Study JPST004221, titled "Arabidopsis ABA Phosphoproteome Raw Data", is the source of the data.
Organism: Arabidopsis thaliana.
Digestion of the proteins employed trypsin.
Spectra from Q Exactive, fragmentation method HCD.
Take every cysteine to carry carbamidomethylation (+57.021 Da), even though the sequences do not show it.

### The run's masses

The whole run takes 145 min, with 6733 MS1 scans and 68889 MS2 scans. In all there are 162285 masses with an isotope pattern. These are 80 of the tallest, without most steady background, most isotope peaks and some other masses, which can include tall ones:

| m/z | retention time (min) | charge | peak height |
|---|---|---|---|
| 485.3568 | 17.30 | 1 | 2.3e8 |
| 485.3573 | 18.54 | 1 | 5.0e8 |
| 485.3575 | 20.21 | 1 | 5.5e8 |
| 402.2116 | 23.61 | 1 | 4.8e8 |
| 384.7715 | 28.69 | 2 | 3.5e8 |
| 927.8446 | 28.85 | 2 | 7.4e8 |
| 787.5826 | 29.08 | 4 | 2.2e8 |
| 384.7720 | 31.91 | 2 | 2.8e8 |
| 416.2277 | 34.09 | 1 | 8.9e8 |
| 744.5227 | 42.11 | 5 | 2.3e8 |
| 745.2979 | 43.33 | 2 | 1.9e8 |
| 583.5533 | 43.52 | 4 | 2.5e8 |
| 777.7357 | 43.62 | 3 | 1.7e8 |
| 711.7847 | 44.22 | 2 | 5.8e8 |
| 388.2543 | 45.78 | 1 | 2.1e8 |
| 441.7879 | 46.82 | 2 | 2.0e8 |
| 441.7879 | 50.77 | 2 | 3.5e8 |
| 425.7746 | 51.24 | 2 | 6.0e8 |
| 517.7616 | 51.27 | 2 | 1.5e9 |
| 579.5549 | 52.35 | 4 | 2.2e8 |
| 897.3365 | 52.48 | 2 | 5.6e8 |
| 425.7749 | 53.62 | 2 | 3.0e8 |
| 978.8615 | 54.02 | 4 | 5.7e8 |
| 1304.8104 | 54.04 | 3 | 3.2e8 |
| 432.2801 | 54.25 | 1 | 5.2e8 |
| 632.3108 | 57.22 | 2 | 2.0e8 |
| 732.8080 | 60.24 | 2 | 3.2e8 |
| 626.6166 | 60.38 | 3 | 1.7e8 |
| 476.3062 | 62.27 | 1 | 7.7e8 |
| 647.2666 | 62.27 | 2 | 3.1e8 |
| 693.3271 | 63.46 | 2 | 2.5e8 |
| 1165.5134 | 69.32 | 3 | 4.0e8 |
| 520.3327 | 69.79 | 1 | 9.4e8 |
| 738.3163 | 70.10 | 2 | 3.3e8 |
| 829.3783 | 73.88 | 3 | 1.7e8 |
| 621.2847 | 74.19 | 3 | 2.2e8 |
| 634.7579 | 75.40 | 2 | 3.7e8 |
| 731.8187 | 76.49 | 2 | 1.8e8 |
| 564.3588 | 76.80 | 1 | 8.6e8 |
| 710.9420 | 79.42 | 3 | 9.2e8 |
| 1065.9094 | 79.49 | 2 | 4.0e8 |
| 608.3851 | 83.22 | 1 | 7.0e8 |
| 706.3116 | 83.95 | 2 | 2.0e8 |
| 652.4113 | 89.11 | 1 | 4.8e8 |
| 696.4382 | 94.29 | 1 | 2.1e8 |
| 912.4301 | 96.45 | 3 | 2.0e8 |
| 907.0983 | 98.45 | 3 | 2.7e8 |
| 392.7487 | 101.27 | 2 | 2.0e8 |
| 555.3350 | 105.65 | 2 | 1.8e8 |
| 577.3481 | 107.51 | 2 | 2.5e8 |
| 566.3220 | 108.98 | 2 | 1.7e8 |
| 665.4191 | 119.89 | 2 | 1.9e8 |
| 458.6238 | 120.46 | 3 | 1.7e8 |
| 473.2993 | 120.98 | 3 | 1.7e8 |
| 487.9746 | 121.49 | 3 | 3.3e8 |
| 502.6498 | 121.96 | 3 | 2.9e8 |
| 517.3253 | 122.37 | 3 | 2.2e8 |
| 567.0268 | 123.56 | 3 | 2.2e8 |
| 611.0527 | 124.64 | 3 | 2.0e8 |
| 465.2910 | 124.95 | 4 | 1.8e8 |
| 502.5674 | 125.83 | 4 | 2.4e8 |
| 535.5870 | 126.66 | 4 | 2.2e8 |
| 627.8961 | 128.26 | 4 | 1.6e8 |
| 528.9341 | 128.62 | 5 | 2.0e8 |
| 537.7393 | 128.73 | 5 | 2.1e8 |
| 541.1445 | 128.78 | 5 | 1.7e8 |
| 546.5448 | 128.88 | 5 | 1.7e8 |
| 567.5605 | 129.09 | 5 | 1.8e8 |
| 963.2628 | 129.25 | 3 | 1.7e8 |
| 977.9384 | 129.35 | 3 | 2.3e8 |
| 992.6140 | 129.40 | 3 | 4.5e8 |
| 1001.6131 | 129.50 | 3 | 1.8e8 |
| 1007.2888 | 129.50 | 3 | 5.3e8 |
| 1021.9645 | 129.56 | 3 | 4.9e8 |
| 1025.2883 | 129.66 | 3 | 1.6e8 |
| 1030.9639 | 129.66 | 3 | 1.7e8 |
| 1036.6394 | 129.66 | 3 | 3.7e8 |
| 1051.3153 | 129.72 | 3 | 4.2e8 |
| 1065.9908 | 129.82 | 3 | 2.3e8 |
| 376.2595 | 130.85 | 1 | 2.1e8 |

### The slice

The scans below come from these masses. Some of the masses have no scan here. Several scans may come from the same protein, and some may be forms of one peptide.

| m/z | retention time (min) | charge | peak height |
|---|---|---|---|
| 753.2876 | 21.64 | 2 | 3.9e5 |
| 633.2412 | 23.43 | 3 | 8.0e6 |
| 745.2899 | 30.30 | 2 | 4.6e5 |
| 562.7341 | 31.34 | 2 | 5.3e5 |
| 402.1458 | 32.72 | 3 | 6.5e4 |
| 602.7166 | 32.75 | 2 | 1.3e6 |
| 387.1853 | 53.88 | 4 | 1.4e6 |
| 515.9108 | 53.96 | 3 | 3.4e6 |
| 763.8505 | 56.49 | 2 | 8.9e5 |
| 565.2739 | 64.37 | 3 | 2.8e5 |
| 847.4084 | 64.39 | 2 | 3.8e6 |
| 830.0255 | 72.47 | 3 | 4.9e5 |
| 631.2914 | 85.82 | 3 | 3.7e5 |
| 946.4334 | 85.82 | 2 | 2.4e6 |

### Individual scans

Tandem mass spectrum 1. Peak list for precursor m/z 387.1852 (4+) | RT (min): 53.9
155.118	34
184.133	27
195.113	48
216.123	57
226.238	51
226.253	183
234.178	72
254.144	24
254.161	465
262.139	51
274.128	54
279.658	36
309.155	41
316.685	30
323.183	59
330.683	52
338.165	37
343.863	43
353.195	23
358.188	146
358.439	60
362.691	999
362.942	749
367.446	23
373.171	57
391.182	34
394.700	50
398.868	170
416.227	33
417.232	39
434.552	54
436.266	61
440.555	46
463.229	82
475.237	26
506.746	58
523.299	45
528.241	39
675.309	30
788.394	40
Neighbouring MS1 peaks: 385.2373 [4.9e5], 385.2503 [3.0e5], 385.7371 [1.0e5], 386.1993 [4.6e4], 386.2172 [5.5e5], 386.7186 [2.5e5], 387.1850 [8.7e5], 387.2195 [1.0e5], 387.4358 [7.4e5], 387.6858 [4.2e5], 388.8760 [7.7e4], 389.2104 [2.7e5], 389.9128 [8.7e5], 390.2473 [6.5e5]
Peak assignments: 262.14 [y2], 391.18 [y3], 528.24 [y4], 675.31 [y5], 788.39 [y6], 394.70 [y6^2], 463.23 [y7^2], 309.16 [y7^3], 506.75 [y8^2], 254.16 [b2], 373.17 [y3-H2O], 323.18 [b3-H3PO4], 436.27 [b4-H3PO4], 523.30 [b5-H3PO4], 330.68 [b6-H3PO4^2], 362.69 [precursor-H3PO4^4], 362.94 [precursor-H3PO4^4+i]
Candidates, best first: {"RPS(+79.97)LSHLFHEDK": "98%"}
Source protein: hypothetical protein (AT9943_LOCUS23065, A0A7G2FKI5)

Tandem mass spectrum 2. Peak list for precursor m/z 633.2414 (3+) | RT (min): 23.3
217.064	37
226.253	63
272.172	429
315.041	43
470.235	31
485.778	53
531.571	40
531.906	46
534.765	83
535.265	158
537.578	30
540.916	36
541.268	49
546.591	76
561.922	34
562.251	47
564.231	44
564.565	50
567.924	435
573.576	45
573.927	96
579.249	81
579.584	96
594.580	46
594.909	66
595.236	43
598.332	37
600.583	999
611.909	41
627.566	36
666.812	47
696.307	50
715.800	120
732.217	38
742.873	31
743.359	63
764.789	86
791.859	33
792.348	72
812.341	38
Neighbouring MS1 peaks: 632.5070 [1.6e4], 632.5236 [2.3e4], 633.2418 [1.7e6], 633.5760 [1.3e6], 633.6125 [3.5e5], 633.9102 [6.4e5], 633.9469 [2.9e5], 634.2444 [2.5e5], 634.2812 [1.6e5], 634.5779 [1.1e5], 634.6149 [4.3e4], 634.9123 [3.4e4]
Peak assignments: 272.17 [y2], 696.31 [y5], 534.77 [y8^2], 792.35 [y12^2], 315.04 [b2], 470.24 [y4-H3PO4], 598.33 [y5-H3PO4], 485.78 [y8-H3PO4^2], 743.36 [y12-H3PO4^2], 217.06 [b2-H3PO4], 732.22 [b6-H3PO4], 764.79 [b12-H3PO4^2], 600.58 [precursor-H3PO4^3], 611.91 [precursor-CH4SO^3], 627.57 [precursor-NH3^3]
Candidates, best first: {"M(+15.99)S(+79.97)PNHS(+79.97)PFKKES(+79.97)PR": "85%"}
Source protein: Serine/arginine-rich splicing factor RS40 (RS40, P92965)

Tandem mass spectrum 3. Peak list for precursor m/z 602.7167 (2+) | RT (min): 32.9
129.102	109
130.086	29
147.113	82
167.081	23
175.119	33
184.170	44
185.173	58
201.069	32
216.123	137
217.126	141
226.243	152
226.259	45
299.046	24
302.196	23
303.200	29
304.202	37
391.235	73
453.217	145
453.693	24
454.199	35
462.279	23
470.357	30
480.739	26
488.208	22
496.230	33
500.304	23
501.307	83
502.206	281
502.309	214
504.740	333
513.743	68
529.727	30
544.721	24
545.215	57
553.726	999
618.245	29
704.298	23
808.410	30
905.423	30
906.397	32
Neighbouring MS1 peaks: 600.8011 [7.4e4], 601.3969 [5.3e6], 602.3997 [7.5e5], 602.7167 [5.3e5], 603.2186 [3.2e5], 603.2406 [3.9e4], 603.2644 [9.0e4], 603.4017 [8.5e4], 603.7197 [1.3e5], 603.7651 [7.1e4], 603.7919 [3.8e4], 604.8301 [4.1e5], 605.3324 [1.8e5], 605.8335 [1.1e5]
Peak assignments: 147.11 [y1], 391.24 [y3], 906.40 [y7], 453.69 [y7^2], 299.05 [b2], 129.10 [y1-H2O], 130.09 [y1-NH3], 808.41 [y7-H3PO4], 488.21 [y8-H3PO4^2], 201.07 [b2-H3PO4], 553.73 [precursor-H3PO4^2]
Candidates, best first: {"MS(+79.97)PNHS(+79.97)PFK": "99%"}
Source protein: Serine/arginine-rich splicing factor RS40 (RS40, P92965)

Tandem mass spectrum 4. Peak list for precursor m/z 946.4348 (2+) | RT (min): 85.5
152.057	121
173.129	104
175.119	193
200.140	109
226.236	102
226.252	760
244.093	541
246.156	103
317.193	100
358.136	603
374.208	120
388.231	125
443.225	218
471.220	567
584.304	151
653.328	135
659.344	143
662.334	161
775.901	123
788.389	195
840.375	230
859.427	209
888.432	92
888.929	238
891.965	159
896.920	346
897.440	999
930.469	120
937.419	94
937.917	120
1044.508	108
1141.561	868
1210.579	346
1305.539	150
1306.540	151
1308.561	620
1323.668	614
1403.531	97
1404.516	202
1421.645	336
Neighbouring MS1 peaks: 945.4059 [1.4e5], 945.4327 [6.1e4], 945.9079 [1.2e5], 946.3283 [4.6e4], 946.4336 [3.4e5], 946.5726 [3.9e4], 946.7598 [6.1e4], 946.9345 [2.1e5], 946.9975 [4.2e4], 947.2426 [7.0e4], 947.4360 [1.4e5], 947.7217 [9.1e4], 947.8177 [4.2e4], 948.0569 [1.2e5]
Peak assignments: 175.12 [y1], 246.16 [y2], 317.19 [y3], 388.23 [y4], 659.34 [y7], 788.39 [y8], 859.43 [y9], 930.47 [y10], 1044.51 [y11], 1141.56 [y12], 1308.56 [y13], 1421.65 [y14], 244.09 [b2], 358.14 [b3], 471.22 [b4], 584.30 [b5], 1210.58 [y13-H3PO4], 1323.67 [y14-H3PO4], 662.33 [y14-H3PO4^2], 775.90 [y16-H3PO4^2], 653.33 [b6-H3PO4], 443.23 [a4], 897.44 [precursor-H3PO4^2], 937.42 [precursor-H2O^2], 937.92 [precursor-NH3^2]
Candidates, best first: {"NENIIS(+79.97)PNAAEEAAAAAR": "99%"}
Source protein: hypothetical protein (AT9943_LOCUS23065, A0A7G2FKI5)

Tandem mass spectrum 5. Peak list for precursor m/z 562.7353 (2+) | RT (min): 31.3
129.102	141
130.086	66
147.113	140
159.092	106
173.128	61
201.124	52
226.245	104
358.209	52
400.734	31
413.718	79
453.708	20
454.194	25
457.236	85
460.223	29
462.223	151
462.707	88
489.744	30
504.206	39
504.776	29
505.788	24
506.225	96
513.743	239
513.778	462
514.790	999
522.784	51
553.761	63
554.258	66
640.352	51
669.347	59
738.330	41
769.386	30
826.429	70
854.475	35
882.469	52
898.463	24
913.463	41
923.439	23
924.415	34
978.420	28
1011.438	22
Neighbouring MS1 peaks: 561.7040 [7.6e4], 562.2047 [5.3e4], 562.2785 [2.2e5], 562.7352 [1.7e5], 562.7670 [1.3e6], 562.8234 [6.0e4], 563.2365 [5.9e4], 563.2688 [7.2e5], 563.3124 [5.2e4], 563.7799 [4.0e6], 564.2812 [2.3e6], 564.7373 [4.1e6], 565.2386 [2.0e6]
Relative to scan 3, this peptide measures about 79.96 Da lighter. Recurring here: scan 3's y1. Moved by the same mass, divided by the ion's charge: that scan's y7 to 826.43, y7^2 to 413.72.
Peak assignments: 147.11 [y1], 826.43 [y7], 413.72 [y7^2], 129.10 [y1-H2O], 130.09 [y1-NH3], 513.74 [precursor-H3PO4^2]
Candidates, best first: {"MS(+79.97)PNHSPFK": "90%"}
Source protein: Serine/arginine-rich splicing factor RS40 (RS40, P92965)

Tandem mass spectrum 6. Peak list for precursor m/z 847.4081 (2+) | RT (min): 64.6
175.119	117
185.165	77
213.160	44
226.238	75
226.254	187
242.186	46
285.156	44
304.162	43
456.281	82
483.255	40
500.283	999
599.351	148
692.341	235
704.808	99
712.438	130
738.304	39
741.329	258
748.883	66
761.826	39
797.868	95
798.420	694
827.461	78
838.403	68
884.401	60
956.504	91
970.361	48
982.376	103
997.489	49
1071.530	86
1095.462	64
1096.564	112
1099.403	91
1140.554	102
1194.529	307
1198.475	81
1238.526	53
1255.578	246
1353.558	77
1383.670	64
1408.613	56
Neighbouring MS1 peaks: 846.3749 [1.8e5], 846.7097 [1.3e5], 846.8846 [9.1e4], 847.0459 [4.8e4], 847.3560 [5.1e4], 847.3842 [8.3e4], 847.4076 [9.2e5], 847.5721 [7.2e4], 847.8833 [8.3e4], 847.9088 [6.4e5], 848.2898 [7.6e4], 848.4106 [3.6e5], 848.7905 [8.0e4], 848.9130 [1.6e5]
Peak assignments: 175.12 [y1], 304.16 [y2], 500.28 [y4], 599.35 [y5], 712.44 [y6], 827.46 [y7], 956.50 [y8], 1071.53 [y9], 1238.53 [y10], 1353.56 [y11], 741.33 [y12^2], 797.87 [y13^2], 213.16 [b2], 456.28 [b4], 738.30 [b6], 982.38 [b8], 1095.46 [b9], 1194.53 [b10], 483.26 [y4-NH3], 1140.55 [y10-H3PO4], 1255.58 [y11-H3PO4], 1383.67 [y12-H3PO4], 692.34 [y12-H3PO4^2], 748.88 [y13-H3PO4^2], 884.40 [b8-H3PO4], 997.49 [b9-H3PO4], 185.17 [a2], 798.42 [precursor-H3PO4^2], 838.40 [precursor-H2O^2], 242.19 [int(LK)]
Candidates, best first: {"VLKDS(+79.97)DEDLVPVER": "99%"}
Source protein: hypothetical protein (AT9943_LOCUS23065, A0A7G2FKI5)

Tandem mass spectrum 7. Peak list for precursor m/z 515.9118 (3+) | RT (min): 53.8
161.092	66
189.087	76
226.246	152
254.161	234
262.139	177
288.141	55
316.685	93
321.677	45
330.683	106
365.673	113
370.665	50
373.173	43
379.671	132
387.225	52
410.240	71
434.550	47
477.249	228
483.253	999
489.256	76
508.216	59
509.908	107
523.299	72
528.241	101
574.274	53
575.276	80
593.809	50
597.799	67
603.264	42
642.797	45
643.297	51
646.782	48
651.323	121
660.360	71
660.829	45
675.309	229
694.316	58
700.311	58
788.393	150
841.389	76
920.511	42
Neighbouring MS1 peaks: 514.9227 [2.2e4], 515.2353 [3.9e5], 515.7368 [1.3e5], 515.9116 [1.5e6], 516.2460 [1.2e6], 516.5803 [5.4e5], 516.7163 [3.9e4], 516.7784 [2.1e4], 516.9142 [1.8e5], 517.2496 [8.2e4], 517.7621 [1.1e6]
The same neutral mass as scan 1, at another charge and at about the same time. Recurring here: scan 1's b2, y2, y4, y5 and y6.
Peak assignments: 262.14 [y2], 528.24 [y4], 675.31 [y5], 788.39 [y6], 646.78 [y10^2], 254.16 [b2], 379.67 [b6^2], 642.80 [b10^2], 700.31 [b11^2], 373.17 [y3-H2O], 597.80 [y10-H3PO4^2], 523.30 [b5-H3PO4], 603.26 [b5-H2O], 660.36 [b6-H3PO4], 330.68 [b6-H3PO4^2], 370.67 [b6-H2O^2], 387.23 [b7-H3PO4^2], 920.51 [b8-H3PO4], 593.81 [b10-H3PO4^2], 651.32 [b11-H3PO4^2], 483.25 [precursor-H3PO4^3], 509.91 [precursor-H2O^3], 643.30 [b10^2+i]
Candidates, best first: {"RPS(+79.97)LSHLFHEDK": "85%", "RPSLS(+79.97)HLFHEDK": "10%"}
Source protein: hypothetical protein (AT9943_LOCUS23065, A0A7G2FKI5)

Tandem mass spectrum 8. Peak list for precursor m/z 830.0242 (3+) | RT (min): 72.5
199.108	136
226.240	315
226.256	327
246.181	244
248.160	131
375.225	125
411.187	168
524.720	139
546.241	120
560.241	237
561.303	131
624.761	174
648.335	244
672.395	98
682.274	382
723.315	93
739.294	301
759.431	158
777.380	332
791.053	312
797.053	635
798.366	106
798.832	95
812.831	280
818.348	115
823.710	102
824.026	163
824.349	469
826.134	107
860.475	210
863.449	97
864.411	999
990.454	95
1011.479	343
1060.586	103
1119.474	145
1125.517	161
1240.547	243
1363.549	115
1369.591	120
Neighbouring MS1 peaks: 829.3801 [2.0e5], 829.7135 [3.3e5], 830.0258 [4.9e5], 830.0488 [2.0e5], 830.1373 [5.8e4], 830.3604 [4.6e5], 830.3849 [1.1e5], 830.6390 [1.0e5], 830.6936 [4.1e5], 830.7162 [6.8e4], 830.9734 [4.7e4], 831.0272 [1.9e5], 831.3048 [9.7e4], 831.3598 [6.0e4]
Peak assignments: 246.18 [y2], 375.23 [y3], 561.30 [y4], 648.34 [y5], 777.38 [y6], 864.41 [y7], 1011.48 [y8], 1125.52 [y9], 1240.55 [y10], 1369.59 [y11], 990.45 [y17^2], 199.11 [b2], 524.72 [b9^2], 1119.47 [b10], 560.24 [b10^2], 624.76 [b11^2], 1363.55 [b12], 682.27 [b12^2], 739.29 [b13^2], 812.83 [b14^2], 411.19 [b4-H3PO4], 824.03 [precursor-H2O^3], 824.35 [precursor-NH3^3]
Candidates, best first: {"TPET(+79.97)PKANEAEDNFSESWEVK": "90%", "T(+79.97)PETPKANEAEDNFSESWEVK": "10%"}
Source protein: hypothetical protein (AT9943_LOCUS23065, A0A7G2FKI5)

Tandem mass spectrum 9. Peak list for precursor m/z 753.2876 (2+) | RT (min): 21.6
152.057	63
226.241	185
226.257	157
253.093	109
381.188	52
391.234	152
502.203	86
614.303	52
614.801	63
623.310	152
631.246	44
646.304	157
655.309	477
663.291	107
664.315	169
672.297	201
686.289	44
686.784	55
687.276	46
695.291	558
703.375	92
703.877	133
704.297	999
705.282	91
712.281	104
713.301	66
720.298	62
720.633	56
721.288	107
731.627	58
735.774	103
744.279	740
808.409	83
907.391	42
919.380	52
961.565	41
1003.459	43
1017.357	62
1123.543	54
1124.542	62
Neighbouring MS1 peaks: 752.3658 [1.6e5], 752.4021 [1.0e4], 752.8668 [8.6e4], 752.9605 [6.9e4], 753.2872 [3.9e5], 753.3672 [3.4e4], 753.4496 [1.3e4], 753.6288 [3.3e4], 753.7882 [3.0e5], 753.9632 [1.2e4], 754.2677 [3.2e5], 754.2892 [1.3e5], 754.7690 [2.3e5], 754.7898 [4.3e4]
Peak assignments: 391.23 [y3], 695.29 [y5], 808.41 [y7-H3PO4], 502.20 [b4-H3PO4], 713.30 [b6-H3PO4], 1017.36 [b8-H3PO4], 631.25 [b10-H3PO4^2], 704.30 [precursor-H3PO4^2], 721.29 [precursor-CH4SO^2], 744.28 [precursor-H2O^2]
Candidates, best first: {"ERM(+15.99)S(+79.97)PNHS(+79.97)PFK": "90%"}
Source protein: Serine/arginine-rich splicing factor RS40 (RS40, P92965)

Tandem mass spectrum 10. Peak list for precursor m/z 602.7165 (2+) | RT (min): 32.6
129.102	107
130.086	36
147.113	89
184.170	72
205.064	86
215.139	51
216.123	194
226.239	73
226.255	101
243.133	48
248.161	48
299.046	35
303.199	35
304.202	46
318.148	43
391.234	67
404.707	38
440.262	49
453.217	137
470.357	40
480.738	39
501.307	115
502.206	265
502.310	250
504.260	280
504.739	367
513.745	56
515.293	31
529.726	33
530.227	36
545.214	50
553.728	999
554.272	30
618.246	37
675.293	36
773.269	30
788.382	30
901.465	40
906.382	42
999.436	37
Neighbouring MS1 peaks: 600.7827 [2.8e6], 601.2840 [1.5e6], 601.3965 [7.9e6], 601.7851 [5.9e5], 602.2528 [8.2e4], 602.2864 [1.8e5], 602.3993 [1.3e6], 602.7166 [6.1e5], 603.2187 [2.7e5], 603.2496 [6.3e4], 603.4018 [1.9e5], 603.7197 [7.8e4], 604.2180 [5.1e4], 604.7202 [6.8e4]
The same precursor as scan 3 and at about the same time. The peaks in common include that scan's b2, y1, y3 and y7.
Peak assignments: 147.11 [y1], 391.23 [y3], 906.38 [y7], 299.05 [b2], 129.10 [y1-H2O], 130.09 [y1-NH3], 404.71 [y7-H3PO4^2], 553.73 [precursor-H3PO4^2]
Candidates, best first: {"MS(+79.97)PNHS(+79.97)PFK": "90%"}
Source protein: Serine/arginine-rich splicing factor RS40 (RS40, P92965)

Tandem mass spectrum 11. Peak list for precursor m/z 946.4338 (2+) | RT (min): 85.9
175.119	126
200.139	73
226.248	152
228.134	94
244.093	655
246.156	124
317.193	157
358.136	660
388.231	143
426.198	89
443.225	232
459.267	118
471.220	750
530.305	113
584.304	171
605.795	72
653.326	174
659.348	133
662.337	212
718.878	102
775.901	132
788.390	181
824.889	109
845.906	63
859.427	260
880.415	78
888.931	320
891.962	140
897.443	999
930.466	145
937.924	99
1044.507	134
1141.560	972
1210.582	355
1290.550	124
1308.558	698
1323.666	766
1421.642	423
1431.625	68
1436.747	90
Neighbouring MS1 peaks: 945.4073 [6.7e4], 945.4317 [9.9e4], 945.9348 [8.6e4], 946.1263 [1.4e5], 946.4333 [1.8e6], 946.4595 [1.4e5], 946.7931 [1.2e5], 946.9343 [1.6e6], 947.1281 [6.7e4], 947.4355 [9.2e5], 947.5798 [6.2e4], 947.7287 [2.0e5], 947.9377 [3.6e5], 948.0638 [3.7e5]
Same precursor as scan 4 and at about the same time. Shared peaks include scan 4's y7, y8, y9, y10, y11, y12, y13 and y14.
Peak assignments: 175.12 [y1], 246.16 [y2], 317.19 [y3], 388.23 [y4], 459.27 [y5], 530.31 [y6], 659.35 [y7], 788.39 [y8], 859.43 [y9], 930.47 [y10], 1044.51 [y11], 1141.56 [y12], 1308.56 [y13], 1421.64 [y14], 824.89 [y16^2], 244.09 [b2], 358.14 [b3], 471.22 [b4], 584.30 [b5], 1210.58 [y13-H3PO4], 1290.55 [y13-H2O], 605.80 [y13-H3PO4^2], 1323.67 [y14-H3PO4], 662.34 [y14-H3PO4^2], 1436.75 [y15-H3PO4], 718.88 [y15-H3PO4^2], 775.90 [y16-H3PO4^2], 653.33 [b6-H3PO4], 443.23 [a4], 897.44 [precursor-H3PO4^2], 937.92 [precursor-NH3^2], 200.14 [int(NI-CO)], 228.13 [int(NI)]
Candidates, best first: {"NENIIS(+79.97)PNAAEEAAAAAR": "99%"}
Source protein: hypothetical protein (AT9943_LOCUS23065, A0A7G2FKI5)

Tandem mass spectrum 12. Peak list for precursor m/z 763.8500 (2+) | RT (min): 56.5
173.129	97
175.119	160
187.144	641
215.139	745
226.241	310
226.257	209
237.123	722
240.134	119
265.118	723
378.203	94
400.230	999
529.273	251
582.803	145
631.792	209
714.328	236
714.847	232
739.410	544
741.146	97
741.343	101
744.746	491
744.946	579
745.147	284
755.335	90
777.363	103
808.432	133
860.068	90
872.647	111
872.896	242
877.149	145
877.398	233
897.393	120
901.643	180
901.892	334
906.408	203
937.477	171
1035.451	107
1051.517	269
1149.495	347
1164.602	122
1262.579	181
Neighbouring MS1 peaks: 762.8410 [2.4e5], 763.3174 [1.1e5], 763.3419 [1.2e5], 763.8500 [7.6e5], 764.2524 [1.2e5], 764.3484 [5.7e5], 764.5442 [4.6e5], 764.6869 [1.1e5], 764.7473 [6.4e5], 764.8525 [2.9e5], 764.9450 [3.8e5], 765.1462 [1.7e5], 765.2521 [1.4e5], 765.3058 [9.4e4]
Peak assignments: 175.12 [y1], 400.23 [y3], 529.27 [y4], 739.41 [y6], 906.41 [y7], 1035.45 [y8], 1149.50 [y9], 1262.58 [y10], 631.79 [y10^2], 265.12 [b2], 378.20 [b3], 808.43 [y7-H3PO4], 937.48 [y8-H3PO4], 1051.52 [y9-H3PO4], 1164.60 [y10-H3PO4], 582.80 [y10-H3PO4^2], 237.12 [a2], 755.34 [precursor-NH3^2]
Candidates, best first: {"TYINES(+79.97)PIEPQR": "99%"}
Source protein: FHA domain-containing protein DDL (DDL, Q8W4D8)

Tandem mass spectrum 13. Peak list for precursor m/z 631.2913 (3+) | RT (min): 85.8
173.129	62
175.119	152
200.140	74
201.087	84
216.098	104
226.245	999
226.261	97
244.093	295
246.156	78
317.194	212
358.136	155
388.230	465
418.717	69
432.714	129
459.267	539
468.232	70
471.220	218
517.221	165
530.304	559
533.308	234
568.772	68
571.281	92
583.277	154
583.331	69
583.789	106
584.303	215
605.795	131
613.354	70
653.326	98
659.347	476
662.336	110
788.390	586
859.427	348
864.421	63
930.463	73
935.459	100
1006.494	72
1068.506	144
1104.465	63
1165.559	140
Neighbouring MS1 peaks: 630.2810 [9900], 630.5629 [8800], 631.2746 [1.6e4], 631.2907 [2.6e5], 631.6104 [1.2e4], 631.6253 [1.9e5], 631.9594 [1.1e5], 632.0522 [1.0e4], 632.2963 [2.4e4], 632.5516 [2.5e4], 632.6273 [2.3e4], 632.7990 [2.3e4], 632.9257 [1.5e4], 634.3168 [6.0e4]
The same neutral mass as scan 11, at another charge and at about the same time. Recurring here: that scan's y3, y4, y5, y6, y7, y8, y9 and y10.
Peak assignments: 175.12 [y1], 246.16 [y2], 317.19 [y3], 388.23 [y4], 459.27 [y5], 530.30 [y6], 659.35 [y7], 788.39 [y8], 859.43 [y9], 930.46 [y10], 571.28 [y12^2], 244.09 [b2], 358.14 [b3], 471.22 [b4], 584.30 [b5], 1104.47 [b10], 605.80 [y13-H3PO4^2], 662.34 [y14-H3PO4^2], 653.33 [b6-H3PO4], 864.42 [b8-H3PO4], 935.46 [b9-H3PO4], 1006.49 [b10-H3PO4], 216.10 [a2], 201.09 [int(AE)]
Candidates, best first: {"NENIIS(+79.97)PNAAEEAAAAAR": "99%"}
Source protein: hypothetical protein (AT9943_LOCUS23065, A0A7G2FKI5)

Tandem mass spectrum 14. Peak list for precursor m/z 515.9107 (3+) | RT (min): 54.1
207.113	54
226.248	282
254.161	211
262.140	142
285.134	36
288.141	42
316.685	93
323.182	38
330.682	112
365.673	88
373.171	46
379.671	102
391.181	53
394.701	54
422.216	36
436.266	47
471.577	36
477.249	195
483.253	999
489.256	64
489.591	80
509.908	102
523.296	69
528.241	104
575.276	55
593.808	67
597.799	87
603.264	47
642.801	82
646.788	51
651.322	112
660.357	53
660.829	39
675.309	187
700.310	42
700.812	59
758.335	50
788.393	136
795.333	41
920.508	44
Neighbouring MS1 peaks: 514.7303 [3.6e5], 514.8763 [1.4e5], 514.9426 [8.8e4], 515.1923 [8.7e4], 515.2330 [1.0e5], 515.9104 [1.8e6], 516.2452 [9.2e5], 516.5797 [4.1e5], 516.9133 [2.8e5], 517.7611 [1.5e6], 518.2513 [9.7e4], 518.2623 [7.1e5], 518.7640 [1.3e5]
Same neutral mass as scan 1, at another charge and at about the same time. Shared peaks include scan 1's b2, y2, y3, y4, y5, y6 and y6^2.
Peak assignments: 262.14 [y2], 391.18 [y3], 528.24 [y4], 675.31 [y5], 788.39 [y6], 394.70 [y6^2], 646.79 [y10^2], 254.16 [b2], 758.34 [b6], 379.67 [b6^2], 642.80 [b10^2], 700.31 [b11^2], 373.17 [y3-H2O], 597.80 [y10-H3PO4^2], 323.18 [b3-H3PO4], 436.27 [b4-H3PO4], 523.30 [b5-H3PO4], 603.26 [b5-H2O], 660.36 [b6-H3PO4], 330.68 [b6-H3PO4^2], 920.51 [b8-H3PO4], 593.81 [b10-H3PO4^2], 651.32 [b11-H3PO4^2], 483.25 [precursor-H3PO4^3], 509.91 [precursor-H2O^3], 285.13 [int(FH)], 700.81 [b11^2+i]
Candidates, best first: {"RPS(+79.97)LSHLFHEDK": "98%"}
Source protein: hypothetical protein (AT9943_LOCUS23065, A0A7G2FKI5)

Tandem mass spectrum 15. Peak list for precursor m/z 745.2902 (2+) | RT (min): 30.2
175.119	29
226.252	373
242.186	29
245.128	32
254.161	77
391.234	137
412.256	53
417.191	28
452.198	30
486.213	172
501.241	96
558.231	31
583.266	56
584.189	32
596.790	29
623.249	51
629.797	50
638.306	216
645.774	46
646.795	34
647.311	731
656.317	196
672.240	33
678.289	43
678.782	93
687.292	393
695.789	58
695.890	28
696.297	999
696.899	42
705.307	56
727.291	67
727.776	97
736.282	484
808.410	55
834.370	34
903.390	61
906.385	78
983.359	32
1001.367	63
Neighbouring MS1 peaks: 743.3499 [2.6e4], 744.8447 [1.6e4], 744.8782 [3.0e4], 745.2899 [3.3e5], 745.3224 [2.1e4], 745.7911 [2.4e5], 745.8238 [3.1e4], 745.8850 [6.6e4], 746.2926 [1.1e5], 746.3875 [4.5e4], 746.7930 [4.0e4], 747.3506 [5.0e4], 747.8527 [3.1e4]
Against scan 3, the neutral mass is about 285.15 Da heavier. Recurring here: scan 3's y3 and y7. Moved by the same mass: that scan's b2 to 584.19 (b4 here).
Peak assignments: 391.23 [y3], 558.23 [y4], 906.39 [y7], 417.19 [b3], 584.19 [b4], 672.24 [b10^2], 808.41 [y7-H3PO4], 486.21 [b4-H3PO4], 583.27 [b5-H3PO4], 834.37 [b7-H3PO4], 1001.37 [b8-H3PO4], 623.25 [b10-H3PO4^2], 696.30 [precursor-H3PO4^2], 736.28 [precursor-H2O^2], 245.13 [int(PF)]
Candidates, best first: {"ERMS(+79.97)PNHS(+79.97)PFK": "99%"}
Source protein: Serine/arginine-rich splicing factor RS40 (RS40, P92965)

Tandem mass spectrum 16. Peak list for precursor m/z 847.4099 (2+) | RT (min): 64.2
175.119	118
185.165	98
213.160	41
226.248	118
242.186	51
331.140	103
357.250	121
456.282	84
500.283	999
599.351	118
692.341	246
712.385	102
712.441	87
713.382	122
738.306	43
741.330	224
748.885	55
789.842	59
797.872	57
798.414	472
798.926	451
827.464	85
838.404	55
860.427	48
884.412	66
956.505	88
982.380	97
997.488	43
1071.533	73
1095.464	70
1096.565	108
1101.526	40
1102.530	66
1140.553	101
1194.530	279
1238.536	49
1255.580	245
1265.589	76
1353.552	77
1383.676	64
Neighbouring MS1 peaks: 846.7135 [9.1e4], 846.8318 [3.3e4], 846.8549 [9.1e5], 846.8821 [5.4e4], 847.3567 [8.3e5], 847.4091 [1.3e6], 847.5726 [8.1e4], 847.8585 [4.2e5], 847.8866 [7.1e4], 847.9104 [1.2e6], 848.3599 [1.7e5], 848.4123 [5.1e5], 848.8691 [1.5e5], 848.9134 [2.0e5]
Same precursor as scan 6 and at about the same time. Shared peaks include that scan's y6, y7, y8, y9, y10, y11, y12^2 and y13^2.
Peak assignments: 175.12 [y1], 500.28 [y4], 599.35 [y5], 712.44 [y6], 827.46 [y7], 956.51 [y8], 1071.53 [y9], 1238.54 [y10], 1353.55 [y11], 741.33 [y12^2], 797.87 [y13^2], 213.16 [b2], 456.28 [b4], 738.31 [b6], 982.38 [b8], 1095.46 [b9], 1194.53 [b10], 1140.55 [y10-H3PO4], 1255.58 [y11-H3PO4], 1383.68 [y12-H3PO4], 692.34 [y12-H3PO4^2], 748.89 [y13-H3PO4^2], 997.49 [b9-H3PO4], 185.17 [a2], 798.41 [precursor-H3PO4^2], 838.40 [precursor-H2O^2], 242.19 [int(LK)]
Candidates, best first: {"VLKDS(+79.97)DEDLVPVER": "99%"}
Source protein: hypothetical protein (AT9943_LOCUS23065, A0A7G2FKI5)

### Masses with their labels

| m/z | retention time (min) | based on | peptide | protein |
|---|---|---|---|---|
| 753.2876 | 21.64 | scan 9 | ERM(+15.99)S(+79.97)PNHS(+79.97)PFK | RS40 |
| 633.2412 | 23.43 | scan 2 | M(+15.99)S(+79.97)PNHS(+79.97)PFKKES(+79.97)PR | RS40 |
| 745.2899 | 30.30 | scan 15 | ERMS(+79.97)PNHS(+79.97)PFK | RS40 |
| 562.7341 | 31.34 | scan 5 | MS(+79.97)PNHSPFK | RS40 |
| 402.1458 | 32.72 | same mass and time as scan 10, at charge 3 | MS(+79.97)PNHS(+79.97)PFK | RS40 |
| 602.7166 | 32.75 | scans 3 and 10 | MS(+79.97)PNHS(+79.97)PFK | RS40 |
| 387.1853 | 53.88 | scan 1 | RPS(+79.97)LSHLFHEDK | hypothetical protein (A0A7G2FKI5) |
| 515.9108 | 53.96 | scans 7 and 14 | RPS(+79.97)LSHLFHEDK | hypothetical protein (A0A7G2FKI5) |
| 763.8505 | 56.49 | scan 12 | TYINES(+79.97)PIEPQR | DDL |
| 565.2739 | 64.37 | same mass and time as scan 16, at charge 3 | VLKDS(+79.97)DEDLVPVER | hypothetical protein (A0A7G2FKI5) |
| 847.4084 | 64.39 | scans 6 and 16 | VLKDS(+79.97)DEDLVPVER | hypothetical protein (A0A7G2FKI5) |
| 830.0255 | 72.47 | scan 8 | TPET(+79.97)PKANEAEDNFSESWEVK (site uncertain) | hypothetical protein (A0A7G2FKI5) |
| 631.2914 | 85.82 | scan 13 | NENIIS(+79.97)PNAAEEAAAAAR | hypothetical protein (A0A7G2FKI5) |
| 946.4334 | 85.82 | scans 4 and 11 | NENIIS(+79.97)PNAAEEAAAAAR | hypothetical protein (A0A7G2FKI5) |

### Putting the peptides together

- Scans 1, 4, 6, 7, 8, 11, 13, 14 and 16: 4 peptides of hypothetical protein (AT9943_LOCUS23065, A0A7G2FKI5). These scans cover residues 10-23, 39-56, 76-87 and 154-174 of its 344 residues.
- Scans 2, 3, 5, 9, 10 and 15: 3 peptides of Serine/arginine-rich splicing factor RS40 (RS40, P92965). These scans cover residues 275-290 of its 350 residues.